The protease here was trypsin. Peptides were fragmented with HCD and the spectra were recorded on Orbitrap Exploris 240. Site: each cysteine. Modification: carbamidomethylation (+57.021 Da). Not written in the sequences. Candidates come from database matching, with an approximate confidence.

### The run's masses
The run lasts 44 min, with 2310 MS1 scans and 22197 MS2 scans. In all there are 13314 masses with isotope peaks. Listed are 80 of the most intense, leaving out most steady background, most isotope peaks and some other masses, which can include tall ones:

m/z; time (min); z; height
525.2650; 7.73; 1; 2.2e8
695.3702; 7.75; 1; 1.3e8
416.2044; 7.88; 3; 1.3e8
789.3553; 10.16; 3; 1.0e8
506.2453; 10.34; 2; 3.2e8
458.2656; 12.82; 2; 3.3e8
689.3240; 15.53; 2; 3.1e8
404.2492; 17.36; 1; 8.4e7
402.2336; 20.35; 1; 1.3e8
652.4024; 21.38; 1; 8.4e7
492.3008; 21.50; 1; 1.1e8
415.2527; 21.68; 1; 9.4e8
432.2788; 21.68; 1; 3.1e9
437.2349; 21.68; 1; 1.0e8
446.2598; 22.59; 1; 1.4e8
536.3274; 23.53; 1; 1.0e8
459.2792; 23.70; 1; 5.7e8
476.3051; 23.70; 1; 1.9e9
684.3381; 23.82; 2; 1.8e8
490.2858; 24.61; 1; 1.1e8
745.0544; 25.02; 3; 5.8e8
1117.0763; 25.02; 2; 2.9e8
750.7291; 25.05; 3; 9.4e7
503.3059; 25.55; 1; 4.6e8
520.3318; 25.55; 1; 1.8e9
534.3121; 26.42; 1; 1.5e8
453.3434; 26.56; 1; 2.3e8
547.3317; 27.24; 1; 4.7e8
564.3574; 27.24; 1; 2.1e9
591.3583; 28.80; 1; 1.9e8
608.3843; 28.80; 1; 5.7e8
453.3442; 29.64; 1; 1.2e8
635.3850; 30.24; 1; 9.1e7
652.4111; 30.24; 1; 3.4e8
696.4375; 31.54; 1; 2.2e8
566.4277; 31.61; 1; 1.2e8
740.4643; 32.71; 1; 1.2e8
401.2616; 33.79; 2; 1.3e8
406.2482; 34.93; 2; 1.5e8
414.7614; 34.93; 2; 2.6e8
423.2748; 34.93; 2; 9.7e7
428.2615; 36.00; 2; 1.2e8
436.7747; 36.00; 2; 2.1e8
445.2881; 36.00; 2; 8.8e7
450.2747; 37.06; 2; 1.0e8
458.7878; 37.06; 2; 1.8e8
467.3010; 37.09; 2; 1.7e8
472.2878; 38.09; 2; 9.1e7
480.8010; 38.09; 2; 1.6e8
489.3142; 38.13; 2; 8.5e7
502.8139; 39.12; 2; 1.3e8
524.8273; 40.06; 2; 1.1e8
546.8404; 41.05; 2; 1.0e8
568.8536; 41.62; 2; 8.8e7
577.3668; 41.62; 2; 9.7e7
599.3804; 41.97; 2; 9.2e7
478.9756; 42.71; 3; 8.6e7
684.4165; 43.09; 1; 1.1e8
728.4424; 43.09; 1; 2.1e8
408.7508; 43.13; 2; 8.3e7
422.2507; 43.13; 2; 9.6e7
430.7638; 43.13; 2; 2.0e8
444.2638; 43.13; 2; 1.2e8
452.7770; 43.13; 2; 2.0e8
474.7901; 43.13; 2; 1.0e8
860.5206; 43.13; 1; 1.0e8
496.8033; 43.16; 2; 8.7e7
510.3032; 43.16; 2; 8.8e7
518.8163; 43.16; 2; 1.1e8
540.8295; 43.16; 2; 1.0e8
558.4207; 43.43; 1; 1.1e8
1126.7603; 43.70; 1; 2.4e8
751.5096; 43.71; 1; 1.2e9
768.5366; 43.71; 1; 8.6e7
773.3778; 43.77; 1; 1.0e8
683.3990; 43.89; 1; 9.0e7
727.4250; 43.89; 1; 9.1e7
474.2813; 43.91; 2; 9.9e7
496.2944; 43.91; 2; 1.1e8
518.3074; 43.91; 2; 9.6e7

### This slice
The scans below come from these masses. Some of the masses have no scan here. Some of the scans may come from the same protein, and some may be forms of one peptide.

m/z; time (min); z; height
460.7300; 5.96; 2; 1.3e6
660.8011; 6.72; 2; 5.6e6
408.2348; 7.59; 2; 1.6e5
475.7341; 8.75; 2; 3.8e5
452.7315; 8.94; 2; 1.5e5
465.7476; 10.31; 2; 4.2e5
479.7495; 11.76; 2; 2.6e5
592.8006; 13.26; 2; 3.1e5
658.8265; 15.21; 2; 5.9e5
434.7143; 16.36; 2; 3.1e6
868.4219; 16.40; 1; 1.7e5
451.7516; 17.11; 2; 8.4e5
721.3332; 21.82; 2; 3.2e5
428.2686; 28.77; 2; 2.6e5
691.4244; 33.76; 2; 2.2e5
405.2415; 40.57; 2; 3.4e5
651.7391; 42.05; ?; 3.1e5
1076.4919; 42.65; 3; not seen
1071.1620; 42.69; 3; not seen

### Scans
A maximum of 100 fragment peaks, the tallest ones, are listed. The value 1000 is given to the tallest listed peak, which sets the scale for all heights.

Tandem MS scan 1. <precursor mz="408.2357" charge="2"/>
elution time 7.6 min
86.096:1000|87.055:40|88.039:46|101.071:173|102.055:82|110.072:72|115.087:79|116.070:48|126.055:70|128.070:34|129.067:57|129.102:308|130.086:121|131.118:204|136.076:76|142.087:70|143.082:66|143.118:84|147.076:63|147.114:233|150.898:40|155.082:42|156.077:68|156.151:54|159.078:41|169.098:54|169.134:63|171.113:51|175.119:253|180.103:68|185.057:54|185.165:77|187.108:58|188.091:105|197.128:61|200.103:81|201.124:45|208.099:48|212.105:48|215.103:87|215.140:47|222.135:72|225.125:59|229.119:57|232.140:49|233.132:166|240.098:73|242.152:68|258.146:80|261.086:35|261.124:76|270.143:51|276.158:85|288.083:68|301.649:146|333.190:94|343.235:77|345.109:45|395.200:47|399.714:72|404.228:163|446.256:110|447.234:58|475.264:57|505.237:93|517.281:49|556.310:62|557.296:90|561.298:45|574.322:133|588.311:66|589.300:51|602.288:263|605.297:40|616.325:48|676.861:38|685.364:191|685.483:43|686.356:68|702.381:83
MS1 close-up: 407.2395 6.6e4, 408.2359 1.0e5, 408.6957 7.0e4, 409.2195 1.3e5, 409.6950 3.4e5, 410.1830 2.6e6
Annotated peaks: y1 147.114, y2 276.158, y4 446.256, y5 574.322, y6 702.381, b2 242.152, y1-H2O 129.102, y1-NH3 130.086, y2-H2O 258.146, y5-H2O 556.310, y5-NH3 557.296, y6-NH3 685.364, b2-NH3 225.125, imm L/I 86.096, imm Q 101.071, imm E 102.055
Top candidate: LQQAVEK [fairly high]

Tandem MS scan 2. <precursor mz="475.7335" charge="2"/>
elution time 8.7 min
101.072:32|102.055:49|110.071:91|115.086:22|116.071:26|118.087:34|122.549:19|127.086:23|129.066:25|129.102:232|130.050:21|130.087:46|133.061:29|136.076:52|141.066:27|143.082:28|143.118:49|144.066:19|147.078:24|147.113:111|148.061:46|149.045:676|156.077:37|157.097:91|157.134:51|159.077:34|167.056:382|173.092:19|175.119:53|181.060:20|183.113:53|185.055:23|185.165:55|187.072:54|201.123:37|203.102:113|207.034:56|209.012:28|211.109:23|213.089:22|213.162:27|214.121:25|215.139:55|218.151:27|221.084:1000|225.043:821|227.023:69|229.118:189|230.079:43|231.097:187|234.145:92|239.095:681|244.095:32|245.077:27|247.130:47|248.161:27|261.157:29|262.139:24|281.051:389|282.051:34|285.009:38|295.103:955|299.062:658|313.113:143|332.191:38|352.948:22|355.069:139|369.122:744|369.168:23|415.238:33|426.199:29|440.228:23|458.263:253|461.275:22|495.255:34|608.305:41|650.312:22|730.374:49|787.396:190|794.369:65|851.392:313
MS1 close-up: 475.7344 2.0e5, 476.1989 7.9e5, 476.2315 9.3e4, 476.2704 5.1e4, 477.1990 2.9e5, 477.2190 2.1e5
Annotated peaks: y1 147.113, y2 234.145, y4 461.275, y5 608.305, y7 794.369, y8 851.392, y8²⁺ 426.199, b2 157.097, b3 214.121, y1-NH3 130.087, y7-CH4SO 730.374, y8-CH4SO 787.396, a2 129.102, imm E 102.055
Top candidate: VGGEM[Oxidation]NLSK [fairly high]

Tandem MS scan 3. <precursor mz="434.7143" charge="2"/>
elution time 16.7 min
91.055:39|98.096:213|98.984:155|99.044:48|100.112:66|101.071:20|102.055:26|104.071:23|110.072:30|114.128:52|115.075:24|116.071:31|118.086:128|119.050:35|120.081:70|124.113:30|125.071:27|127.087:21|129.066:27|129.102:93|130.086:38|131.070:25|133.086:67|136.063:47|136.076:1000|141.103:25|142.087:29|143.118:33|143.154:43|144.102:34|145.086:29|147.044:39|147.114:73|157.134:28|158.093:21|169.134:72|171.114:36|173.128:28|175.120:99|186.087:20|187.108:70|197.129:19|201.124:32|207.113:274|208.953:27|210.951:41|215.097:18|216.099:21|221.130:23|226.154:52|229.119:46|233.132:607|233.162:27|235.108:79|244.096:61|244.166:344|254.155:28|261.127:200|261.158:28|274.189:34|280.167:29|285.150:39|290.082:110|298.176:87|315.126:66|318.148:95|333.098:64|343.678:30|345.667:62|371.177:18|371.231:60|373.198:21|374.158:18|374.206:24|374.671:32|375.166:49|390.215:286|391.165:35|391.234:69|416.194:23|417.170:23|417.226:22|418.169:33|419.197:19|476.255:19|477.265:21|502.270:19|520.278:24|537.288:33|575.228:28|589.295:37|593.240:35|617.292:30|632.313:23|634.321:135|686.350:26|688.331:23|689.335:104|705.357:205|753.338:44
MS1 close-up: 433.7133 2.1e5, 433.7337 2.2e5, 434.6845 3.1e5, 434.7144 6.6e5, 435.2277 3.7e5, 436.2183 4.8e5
Annotated peaks: y1 147.114, y2 244.166, y3 391.234, y4 520.278, y5 634.321, y6 705.357, b2 235.108, y1-H2O 129.102, y1-NH3 130.086, y2-H2O 226.154, y3-NH3 374.206, y4-H2O 502.270, y5-NH3 617.292, y6-NH3 688.331, a2 207.113, int NEF 391.165, imm E 102.055, imm F 120.081, imm Y 136.076
Top candidate: YANEFPK [high]

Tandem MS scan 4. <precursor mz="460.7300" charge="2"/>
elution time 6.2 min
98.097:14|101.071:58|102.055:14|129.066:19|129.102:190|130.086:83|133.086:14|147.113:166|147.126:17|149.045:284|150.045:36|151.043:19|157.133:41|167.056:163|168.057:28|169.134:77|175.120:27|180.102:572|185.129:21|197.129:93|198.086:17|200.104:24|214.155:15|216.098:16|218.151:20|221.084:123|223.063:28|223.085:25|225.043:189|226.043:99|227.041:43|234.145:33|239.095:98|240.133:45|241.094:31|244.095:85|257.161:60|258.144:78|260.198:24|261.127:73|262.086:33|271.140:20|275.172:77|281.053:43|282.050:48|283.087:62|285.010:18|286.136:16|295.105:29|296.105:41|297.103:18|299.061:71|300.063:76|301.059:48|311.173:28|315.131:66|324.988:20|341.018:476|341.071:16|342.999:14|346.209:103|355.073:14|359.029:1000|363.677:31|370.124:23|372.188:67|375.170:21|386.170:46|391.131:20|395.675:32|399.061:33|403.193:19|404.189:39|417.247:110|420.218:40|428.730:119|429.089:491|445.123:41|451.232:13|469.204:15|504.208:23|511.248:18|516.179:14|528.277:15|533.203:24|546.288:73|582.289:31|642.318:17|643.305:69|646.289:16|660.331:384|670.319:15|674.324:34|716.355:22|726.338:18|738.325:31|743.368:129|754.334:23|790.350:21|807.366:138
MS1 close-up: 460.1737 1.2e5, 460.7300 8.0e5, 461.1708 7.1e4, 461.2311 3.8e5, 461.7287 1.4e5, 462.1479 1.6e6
Annotated peaks: y1 147.113, y2 275.172, y3 346.209, y4 417.247, y5 546.288, y6 660.331, y7 807.366, y7²⁺ 404.189, b2 261.127, b3 375.170, b4 504.208, b6 646.289, y1-H2O 129.102, y1-NH3 130.086, y2-H2O 257.161, y2-NH3 258.144, y5-H2O 528.277, y6-H2O 642.318, y6-NH3 643.305, y7-CH4SO 743.368, y7-CH4SO²⁺ 372.188, y7-NH3²⁺ 395.675, b2-CH4SO 197.129, b3-CH4SO 311.173, b5-CH4SO 511.248, b6-CH4SO 582.289, p-CH4SO²⁺ 428.730, int AAQ 271.140, int NEA 315.131, int NEAA 386.170, int M[Oxidation]NE 391.131, imm Q 101.071, imm E 102.055
Top candidate: LM[Oxidation]NEAAQK [high]

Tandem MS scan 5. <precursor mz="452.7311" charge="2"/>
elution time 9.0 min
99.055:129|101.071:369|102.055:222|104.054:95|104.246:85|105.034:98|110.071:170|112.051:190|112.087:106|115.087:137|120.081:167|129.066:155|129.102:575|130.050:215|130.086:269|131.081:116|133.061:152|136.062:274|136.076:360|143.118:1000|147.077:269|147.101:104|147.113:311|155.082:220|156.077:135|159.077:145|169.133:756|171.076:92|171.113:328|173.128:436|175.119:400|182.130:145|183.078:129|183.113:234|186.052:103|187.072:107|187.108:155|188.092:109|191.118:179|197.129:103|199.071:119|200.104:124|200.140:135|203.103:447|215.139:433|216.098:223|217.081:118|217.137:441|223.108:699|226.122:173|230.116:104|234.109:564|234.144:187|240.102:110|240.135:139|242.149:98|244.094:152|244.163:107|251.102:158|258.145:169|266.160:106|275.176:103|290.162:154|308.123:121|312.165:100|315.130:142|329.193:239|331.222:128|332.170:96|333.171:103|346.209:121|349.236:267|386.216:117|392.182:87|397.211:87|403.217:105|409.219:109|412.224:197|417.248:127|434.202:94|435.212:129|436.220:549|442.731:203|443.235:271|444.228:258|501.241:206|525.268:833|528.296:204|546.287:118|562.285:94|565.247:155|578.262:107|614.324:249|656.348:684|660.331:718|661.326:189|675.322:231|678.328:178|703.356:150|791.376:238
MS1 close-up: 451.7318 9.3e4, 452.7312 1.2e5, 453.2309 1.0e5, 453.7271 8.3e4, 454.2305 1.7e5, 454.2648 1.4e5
Compared with scan 4, this peptide measures about 16.00 Da lighter. Shared peaks include scan 4's y1, y2, y3, y4, y5 and y6. Moved by the same mass: scan 4's y7 to 791.376.
Annotated peaks: y1 147.113, y2 275.176, y3 346.209, y4 417.248, y5 546.287, y6 660.331, y7 791.376, y1-H2O 129.102, y1-NH3 130.086, y2-NH3 258.145, a2 217.137, imm Q 101.071, imm E 102.055, imm M 104.054
Top candidate: LMNEAAQK [fairly high]

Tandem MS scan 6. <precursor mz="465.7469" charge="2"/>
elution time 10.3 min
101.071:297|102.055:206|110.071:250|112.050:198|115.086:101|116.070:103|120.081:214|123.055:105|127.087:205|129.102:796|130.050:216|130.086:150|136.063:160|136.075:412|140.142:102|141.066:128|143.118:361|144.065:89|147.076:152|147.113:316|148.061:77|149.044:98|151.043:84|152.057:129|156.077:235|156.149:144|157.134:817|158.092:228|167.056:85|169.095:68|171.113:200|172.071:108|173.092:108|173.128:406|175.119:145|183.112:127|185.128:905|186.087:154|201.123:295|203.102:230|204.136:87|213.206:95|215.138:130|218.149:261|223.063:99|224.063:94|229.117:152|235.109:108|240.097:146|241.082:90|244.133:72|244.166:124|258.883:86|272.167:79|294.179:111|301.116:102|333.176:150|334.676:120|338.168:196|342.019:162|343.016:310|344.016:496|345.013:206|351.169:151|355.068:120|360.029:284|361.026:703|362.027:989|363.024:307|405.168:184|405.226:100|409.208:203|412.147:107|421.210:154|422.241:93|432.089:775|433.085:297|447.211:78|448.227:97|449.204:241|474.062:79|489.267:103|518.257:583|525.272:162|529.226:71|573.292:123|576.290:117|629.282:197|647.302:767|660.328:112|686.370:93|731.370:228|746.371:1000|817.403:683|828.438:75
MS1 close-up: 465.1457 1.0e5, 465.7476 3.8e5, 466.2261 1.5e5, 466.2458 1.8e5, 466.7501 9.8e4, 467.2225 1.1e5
Annotated peaks: y1 147.113, y2 218.149, y3 333.176, y5 518.257, y6 647.302, y7 746.371, y8 817.403, y8²⁺ 409.208, b2 185.128, y1-H2O 129.102, y1-NH3 130.086, y2-NH3 201.123, y6-H2O 629.282, a2 157.134, int GQD 301.116, imm Q 101.071, imm E 102.055
Top candidate: IAVEGQDAK [high]

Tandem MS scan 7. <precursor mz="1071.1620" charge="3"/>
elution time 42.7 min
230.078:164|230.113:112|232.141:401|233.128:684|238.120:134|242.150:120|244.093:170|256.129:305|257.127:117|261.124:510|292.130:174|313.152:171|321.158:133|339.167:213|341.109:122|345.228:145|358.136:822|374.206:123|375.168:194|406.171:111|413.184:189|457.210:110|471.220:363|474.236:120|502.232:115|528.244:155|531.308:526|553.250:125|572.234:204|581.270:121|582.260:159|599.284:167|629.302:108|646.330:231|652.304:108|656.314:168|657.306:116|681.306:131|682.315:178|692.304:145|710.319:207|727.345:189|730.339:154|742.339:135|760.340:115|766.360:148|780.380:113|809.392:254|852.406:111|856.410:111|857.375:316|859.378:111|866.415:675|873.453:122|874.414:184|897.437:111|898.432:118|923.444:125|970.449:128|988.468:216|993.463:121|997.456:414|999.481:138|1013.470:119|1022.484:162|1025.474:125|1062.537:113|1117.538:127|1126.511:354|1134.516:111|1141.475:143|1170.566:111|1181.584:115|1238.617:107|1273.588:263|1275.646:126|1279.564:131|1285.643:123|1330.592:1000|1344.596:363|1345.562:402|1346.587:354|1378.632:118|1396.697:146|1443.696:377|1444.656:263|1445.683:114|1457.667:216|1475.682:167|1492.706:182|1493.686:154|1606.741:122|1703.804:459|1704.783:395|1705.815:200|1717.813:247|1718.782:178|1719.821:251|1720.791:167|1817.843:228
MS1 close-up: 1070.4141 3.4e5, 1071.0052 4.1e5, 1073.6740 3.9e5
Annotated peaks: y2 232.141, y3 345.228, y4 531.308, y5 646.330, y6 809.392, y7 866.415, y8 997.456, y9 1126.511, y10 1273.588, y11 1330.592, y12 1443.696, y13 1606.741, b2 230.078, b3 358.136, b4 471.220, b5 528.244, b6 599.284, b8 727.345, b9 874.414, b11 988.468, b13 1279.564, b14 1378.632, b15 1492.706, y5-NH3 629.302, y17-NH3²⁺ 1022.484, b3-NH3 341.109, b6-H2O 581.270, b6-NH3 582.260, b8-NH3 710.319, b9-H2O 856.410, b9-NH3 857.375, b11-H2O 970.449, b15-NH3 1475.682, int QL 242.150, int DQ 244.093, int GAGA 257.127, int YQ 292.130, int GGYQ 406.171
Top candidate: NDQLGAGAFGGYQVNP[Oxidation]YLGFEMGYDWLGR [high]

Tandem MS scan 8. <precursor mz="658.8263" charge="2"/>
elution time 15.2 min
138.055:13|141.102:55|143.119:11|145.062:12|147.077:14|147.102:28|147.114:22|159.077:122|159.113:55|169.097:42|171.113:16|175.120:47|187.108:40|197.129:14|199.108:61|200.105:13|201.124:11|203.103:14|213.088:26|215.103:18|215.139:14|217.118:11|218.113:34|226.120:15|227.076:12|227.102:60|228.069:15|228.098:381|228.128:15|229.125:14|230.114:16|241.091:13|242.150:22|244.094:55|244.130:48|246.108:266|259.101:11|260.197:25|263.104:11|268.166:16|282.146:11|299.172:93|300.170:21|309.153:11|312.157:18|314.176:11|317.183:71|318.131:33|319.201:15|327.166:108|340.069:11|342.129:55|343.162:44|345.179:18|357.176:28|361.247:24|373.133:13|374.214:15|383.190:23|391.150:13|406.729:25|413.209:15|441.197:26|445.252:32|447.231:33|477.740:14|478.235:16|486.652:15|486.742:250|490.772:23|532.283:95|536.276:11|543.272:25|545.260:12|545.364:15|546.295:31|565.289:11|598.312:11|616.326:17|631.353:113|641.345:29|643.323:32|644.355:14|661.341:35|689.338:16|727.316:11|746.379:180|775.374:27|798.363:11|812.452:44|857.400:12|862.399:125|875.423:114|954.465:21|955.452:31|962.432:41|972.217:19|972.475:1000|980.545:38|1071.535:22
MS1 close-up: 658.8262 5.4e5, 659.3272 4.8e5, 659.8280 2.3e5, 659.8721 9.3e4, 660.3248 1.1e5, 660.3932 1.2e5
Annotated peaks: y1 175.120, y3 374.214, y4 445.252, y5 532.283, y6 631.353, y7 746.379, y8 875.423, y9 972.475, y9²⁺ 486.742, y10 1071.535, y10²⁺ 536.276, b2 159.077, b3 246.108, b4 345.179, y9-H2O 954.465, y9-NH3 955.452, y9-H2O²⁺ 477.740, b3-H2O 228.098, b4-H2O 327.166, a3 218.113, a4 317.183, int GS 145.062, int SV-CO 159.113, int SV-H2O 169.097, int SV 187.108, int VP 197.129, int PE-CO 199.108, int AQ 200.105, int DV 215.103, int GSV-H2O 226.120, int PE 227.102, int GSV 244.130, int PED 342.129, int VPED 441.197
Top candidate: TGSVPEDVSAQAR [high]

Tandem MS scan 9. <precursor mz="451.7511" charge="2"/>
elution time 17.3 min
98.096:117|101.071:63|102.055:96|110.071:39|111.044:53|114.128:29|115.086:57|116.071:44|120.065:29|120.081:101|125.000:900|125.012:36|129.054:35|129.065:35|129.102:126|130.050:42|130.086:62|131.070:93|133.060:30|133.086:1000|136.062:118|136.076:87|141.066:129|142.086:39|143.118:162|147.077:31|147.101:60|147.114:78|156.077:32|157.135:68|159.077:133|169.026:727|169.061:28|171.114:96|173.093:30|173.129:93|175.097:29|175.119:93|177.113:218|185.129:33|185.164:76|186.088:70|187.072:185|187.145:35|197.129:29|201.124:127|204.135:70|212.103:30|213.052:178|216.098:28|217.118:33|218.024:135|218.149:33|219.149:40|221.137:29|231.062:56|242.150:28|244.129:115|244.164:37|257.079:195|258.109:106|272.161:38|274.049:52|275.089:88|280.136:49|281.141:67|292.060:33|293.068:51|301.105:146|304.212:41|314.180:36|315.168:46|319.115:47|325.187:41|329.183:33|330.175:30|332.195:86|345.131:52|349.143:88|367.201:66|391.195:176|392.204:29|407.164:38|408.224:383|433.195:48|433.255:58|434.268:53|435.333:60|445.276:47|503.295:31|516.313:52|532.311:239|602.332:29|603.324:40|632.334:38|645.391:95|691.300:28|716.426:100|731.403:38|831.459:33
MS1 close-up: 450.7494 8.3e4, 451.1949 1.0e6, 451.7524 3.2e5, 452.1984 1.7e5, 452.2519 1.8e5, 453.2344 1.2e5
Annotated peaks: y1 147.114, y2 204.135, y3 332.195, y4 445.276, y5 532.311, y6 645.391, y7 716.426, y8 831.459, b2 187.072, b3 258.109, y1-H2O 129.102, y1-NH3 130.086, y3-NH3 315.168, b2-H2O 169.061, a2 159.077, imm Q 101.071
Top candidate: ADALSLQGK [fairly high]

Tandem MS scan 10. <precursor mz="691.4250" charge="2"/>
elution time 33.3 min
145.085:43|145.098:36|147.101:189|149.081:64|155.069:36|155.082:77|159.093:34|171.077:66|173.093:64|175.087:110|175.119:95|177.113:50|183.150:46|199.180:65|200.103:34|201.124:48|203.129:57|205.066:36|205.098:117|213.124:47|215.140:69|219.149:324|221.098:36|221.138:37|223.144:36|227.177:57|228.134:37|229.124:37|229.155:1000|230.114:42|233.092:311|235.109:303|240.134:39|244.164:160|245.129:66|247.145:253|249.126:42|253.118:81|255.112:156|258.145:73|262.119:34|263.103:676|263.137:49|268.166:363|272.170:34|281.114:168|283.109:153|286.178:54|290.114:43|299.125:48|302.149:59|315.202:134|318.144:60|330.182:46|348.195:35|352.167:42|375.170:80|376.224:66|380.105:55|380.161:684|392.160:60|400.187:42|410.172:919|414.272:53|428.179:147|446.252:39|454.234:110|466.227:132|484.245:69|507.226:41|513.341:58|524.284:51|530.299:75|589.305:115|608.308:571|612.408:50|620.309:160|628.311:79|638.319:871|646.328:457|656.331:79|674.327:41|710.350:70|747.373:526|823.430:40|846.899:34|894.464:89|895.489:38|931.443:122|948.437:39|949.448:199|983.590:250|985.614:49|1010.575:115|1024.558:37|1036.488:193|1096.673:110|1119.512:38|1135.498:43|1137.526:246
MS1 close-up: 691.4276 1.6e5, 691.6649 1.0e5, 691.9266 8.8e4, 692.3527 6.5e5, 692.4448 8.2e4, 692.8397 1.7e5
Annotated peaks: y2 244.164, y3 315.202, y4 414.272, y5 513.341, y6 612.408, y10 983.590, y11 1096.673, b2 173.093, b3 286.178, b2-H2O 155.082, b3-H2O 268.166, a2 145.098
Top candidate: ATLLGNSLVVVAPK [fairly high]

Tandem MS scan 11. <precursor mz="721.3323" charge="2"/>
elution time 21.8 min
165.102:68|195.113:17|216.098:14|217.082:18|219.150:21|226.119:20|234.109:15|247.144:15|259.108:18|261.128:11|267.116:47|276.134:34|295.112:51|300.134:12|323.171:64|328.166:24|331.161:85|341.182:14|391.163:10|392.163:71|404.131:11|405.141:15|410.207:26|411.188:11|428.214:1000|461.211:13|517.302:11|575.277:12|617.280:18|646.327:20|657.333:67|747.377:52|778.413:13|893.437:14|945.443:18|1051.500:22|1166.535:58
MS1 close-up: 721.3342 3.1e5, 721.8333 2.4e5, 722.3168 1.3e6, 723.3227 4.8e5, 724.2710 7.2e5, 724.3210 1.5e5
Annotated peaks: y5 517.302, y7 778.413, y8 893.437, y10 1051.500, y11 1166.535, b2 276.134, b3 391.163, b2-NH3 259.108
Top candidate: FQDGTDFNAEAVK [fairly high]

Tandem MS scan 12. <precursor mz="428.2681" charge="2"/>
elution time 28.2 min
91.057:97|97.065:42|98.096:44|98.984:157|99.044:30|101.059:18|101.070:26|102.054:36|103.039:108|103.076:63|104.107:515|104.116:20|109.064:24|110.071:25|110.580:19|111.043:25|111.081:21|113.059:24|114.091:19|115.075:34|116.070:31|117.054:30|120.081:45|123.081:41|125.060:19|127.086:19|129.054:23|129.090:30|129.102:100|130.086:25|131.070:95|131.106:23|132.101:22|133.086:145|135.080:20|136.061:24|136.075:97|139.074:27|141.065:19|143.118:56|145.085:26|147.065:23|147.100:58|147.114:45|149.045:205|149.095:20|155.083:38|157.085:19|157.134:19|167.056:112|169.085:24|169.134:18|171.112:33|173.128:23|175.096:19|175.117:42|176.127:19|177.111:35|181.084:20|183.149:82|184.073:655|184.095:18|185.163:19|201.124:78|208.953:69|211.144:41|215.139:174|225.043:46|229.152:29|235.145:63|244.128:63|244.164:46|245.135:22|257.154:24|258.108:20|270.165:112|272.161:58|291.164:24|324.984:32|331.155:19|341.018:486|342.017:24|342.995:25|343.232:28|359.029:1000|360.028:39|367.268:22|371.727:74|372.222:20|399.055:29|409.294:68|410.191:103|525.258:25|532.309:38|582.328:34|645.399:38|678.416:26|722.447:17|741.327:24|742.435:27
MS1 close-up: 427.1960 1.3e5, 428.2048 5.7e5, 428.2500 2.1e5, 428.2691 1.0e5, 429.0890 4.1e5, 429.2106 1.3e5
Annotated peaks: y1 147.114, y3 291.164, y5 532.309, y6 645.399, y7 742.435, y7²⁺ 371.727, b2 211.144, y1-H2O 129.102, y1-NH3 130.086, a2 183.149, imm Q 101.070
Top candidate: IPLLQSGK [fairly high]

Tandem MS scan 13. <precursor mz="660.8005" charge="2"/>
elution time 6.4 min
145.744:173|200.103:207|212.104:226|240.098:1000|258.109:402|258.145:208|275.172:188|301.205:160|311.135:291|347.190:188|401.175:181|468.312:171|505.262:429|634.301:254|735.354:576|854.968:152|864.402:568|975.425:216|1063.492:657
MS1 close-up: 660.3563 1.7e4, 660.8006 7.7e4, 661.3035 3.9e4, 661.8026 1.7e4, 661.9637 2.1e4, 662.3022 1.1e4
Annotated peaks: y2 275.172, y4 505.262, y5 634.301, y6 735.354, y7 864.402, y9 1063.492, b2 258.109, y2-NH3 258.145, y8-NH3 975.425, b2-H2O 240.098, b3-H2O 311.135, int QA 200.103
Top candidate: EQAQETETEQK [high]

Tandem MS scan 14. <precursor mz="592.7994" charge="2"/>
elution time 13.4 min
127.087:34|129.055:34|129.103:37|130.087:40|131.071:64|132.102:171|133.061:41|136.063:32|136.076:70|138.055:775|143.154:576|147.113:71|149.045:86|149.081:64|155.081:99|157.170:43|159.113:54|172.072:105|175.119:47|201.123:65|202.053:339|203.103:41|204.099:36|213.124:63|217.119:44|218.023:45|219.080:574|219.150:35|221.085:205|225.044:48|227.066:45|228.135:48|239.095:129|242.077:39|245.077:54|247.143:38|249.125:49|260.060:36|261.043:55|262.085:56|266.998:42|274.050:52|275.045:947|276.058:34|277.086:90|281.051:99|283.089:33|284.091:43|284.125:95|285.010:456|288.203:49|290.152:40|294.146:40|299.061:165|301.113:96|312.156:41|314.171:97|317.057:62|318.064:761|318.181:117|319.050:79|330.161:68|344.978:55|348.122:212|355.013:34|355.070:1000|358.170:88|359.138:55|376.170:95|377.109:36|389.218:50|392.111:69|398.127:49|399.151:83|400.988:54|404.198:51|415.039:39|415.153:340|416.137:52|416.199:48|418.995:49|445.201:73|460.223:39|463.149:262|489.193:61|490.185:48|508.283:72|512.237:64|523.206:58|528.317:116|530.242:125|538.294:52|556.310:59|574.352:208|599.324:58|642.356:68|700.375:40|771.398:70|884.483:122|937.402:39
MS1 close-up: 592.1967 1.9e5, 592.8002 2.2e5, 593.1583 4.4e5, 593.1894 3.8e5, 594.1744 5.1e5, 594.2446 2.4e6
Annotated peaks: y1 147.113, y5 528.317, y6 642.356, y7 771.398, y8 884.483, b2 172.072, b3 301.113, y1-H2O 129.103, y1-NH3 130.087, b3-NH3 284.091
Top candidate: NGELENPQGVK [fairly high]

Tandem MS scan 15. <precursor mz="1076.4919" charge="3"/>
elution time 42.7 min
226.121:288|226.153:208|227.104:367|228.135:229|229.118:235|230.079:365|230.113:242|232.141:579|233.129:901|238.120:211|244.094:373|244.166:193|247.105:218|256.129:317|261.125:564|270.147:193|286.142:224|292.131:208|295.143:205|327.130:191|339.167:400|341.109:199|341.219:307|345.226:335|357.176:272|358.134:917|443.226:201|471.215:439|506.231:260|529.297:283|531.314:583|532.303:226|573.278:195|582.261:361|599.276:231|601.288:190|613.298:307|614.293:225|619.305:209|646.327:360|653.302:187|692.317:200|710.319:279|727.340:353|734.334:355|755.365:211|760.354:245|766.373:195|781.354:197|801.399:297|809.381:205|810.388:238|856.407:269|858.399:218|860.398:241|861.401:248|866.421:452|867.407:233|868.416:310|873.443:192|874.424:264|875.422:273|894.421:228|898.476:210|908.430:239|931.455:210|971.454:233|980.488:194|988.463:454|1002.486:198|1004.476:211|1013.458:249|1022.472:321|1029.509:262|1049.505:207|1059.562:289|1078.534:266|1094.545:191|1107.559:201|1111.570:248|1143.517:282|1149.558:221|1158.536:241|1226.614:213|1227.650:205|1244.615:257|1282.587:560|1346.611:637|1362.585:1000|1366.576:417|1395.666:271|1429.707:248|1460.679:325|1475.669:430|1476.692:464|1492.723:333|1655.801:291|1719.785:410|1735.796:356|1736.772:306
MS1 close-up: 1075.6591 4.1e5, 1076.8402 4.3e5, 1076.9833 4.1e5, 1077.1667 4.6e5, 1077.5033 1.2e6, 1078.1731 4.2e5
Against scan 7, the neutral mass is about 15.99 Da heavier. The peaks in common include that scan's b8, b11, y2, y3, y4, y5, y6 and y7.
Annotated peaks: y2 232.141, y3 345.226, y4 531.314, y5 646.327, y6 809.381, y7 866.421, y11 1362.585, y12 1475.669, y14 1735.796, b2 230.079, b3 358.134, b4 471.215, b6 599.276, b8 727.340, b11 988.463, y8-H2O²⁺ 506.231, b3-NH3 341.109, b6-NH3 582.261, b8-NH3 710.319, b9-H2O 856.407, a4 443.226, int DQL 357.176
Top candidate: NDQLGAGAFGGYQVNPYLGFEM[Dioxidation]GYDWLGR [fairly high]

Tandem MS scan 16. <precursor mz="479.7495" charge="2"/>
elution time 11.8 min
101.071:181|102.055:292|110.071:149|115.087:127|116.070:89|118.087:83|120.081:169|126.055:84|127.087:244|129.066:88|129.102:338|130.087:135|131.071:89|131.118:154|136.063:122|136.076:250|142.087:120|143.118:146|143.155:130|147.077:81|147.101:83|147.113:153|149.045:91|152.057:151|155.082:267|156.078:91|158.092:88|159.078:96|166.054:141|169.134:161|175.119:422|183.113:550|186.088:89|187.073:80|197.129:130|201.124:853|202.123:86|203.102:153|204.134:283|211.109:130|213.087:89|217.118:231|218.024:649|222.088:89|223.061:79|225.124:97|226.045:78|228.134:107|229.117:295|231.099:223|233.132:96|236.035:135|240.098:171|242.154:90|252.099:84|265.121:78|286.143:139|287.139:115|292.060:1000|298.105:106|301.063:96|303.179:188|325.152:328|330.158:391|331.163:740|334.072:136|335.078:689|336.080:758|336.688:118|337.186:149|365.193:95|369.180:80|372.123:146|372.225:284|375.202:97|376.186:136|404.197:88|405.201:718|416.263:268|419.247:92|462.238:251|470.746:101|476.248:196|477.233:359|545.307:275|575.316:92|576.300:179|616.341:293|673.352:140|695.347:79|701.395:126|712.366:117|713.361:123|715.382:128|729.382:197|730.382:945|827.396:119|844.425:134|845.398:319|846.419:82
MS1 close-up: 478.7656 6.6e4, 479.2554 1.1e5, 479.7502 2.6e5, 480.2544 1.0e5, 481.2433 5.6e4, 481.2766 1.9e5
Annotated peaks: y1 175.119, y2 303.179, y3 416.263, y4 545.307, y5 616.341, y6 730.382, b2 229.117, y1-NH3 158.092, y6-H2O 712.366, y6-NH3 713.361, b2-H2O 211.109, b3-H2O 325.152, a1 102.055, a2 201.124, p-H2O²⁺ 470.746, imm Q 101.071
Top candidate: EVNAEIQR [high]

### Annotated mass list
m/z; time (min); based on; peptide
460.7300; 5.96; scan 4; LM[Oxidation]NEAAQK
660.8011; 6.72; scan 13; EQAQETETEQK
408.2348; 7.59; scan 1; LQQAVEK
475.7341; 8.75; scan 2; VGGEM[Oxidation]NLSK
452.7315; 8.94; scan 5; LMNEAAQK
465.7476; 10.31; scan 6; IAVEGQDAK
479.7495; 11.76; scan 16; EVNAEIQR
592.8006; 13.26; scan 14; NGELENPQGVK
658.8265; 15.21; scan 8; TGSVPEDVSAQAR
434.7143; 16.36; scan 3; YANEFPK
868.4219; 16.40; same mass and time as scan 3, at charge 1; YANEFPK
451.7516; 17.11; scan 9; ADALSLQGK
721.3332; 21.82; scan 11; FQDGTDFNAEAVK
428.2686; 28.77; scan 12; IPLLQSGK
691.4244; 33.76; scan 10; ATLLGNSLVVVAPK
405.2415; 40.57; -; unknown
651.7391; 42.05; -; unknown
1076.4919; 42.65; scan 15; NDQLGAGAFGGYQVNPYLGFEM[Dioxidation]GYDWLGR
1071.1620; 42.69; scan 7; NDQLGAGAFGGYQVNP[Oxidation]YLGFEMGYDWLGR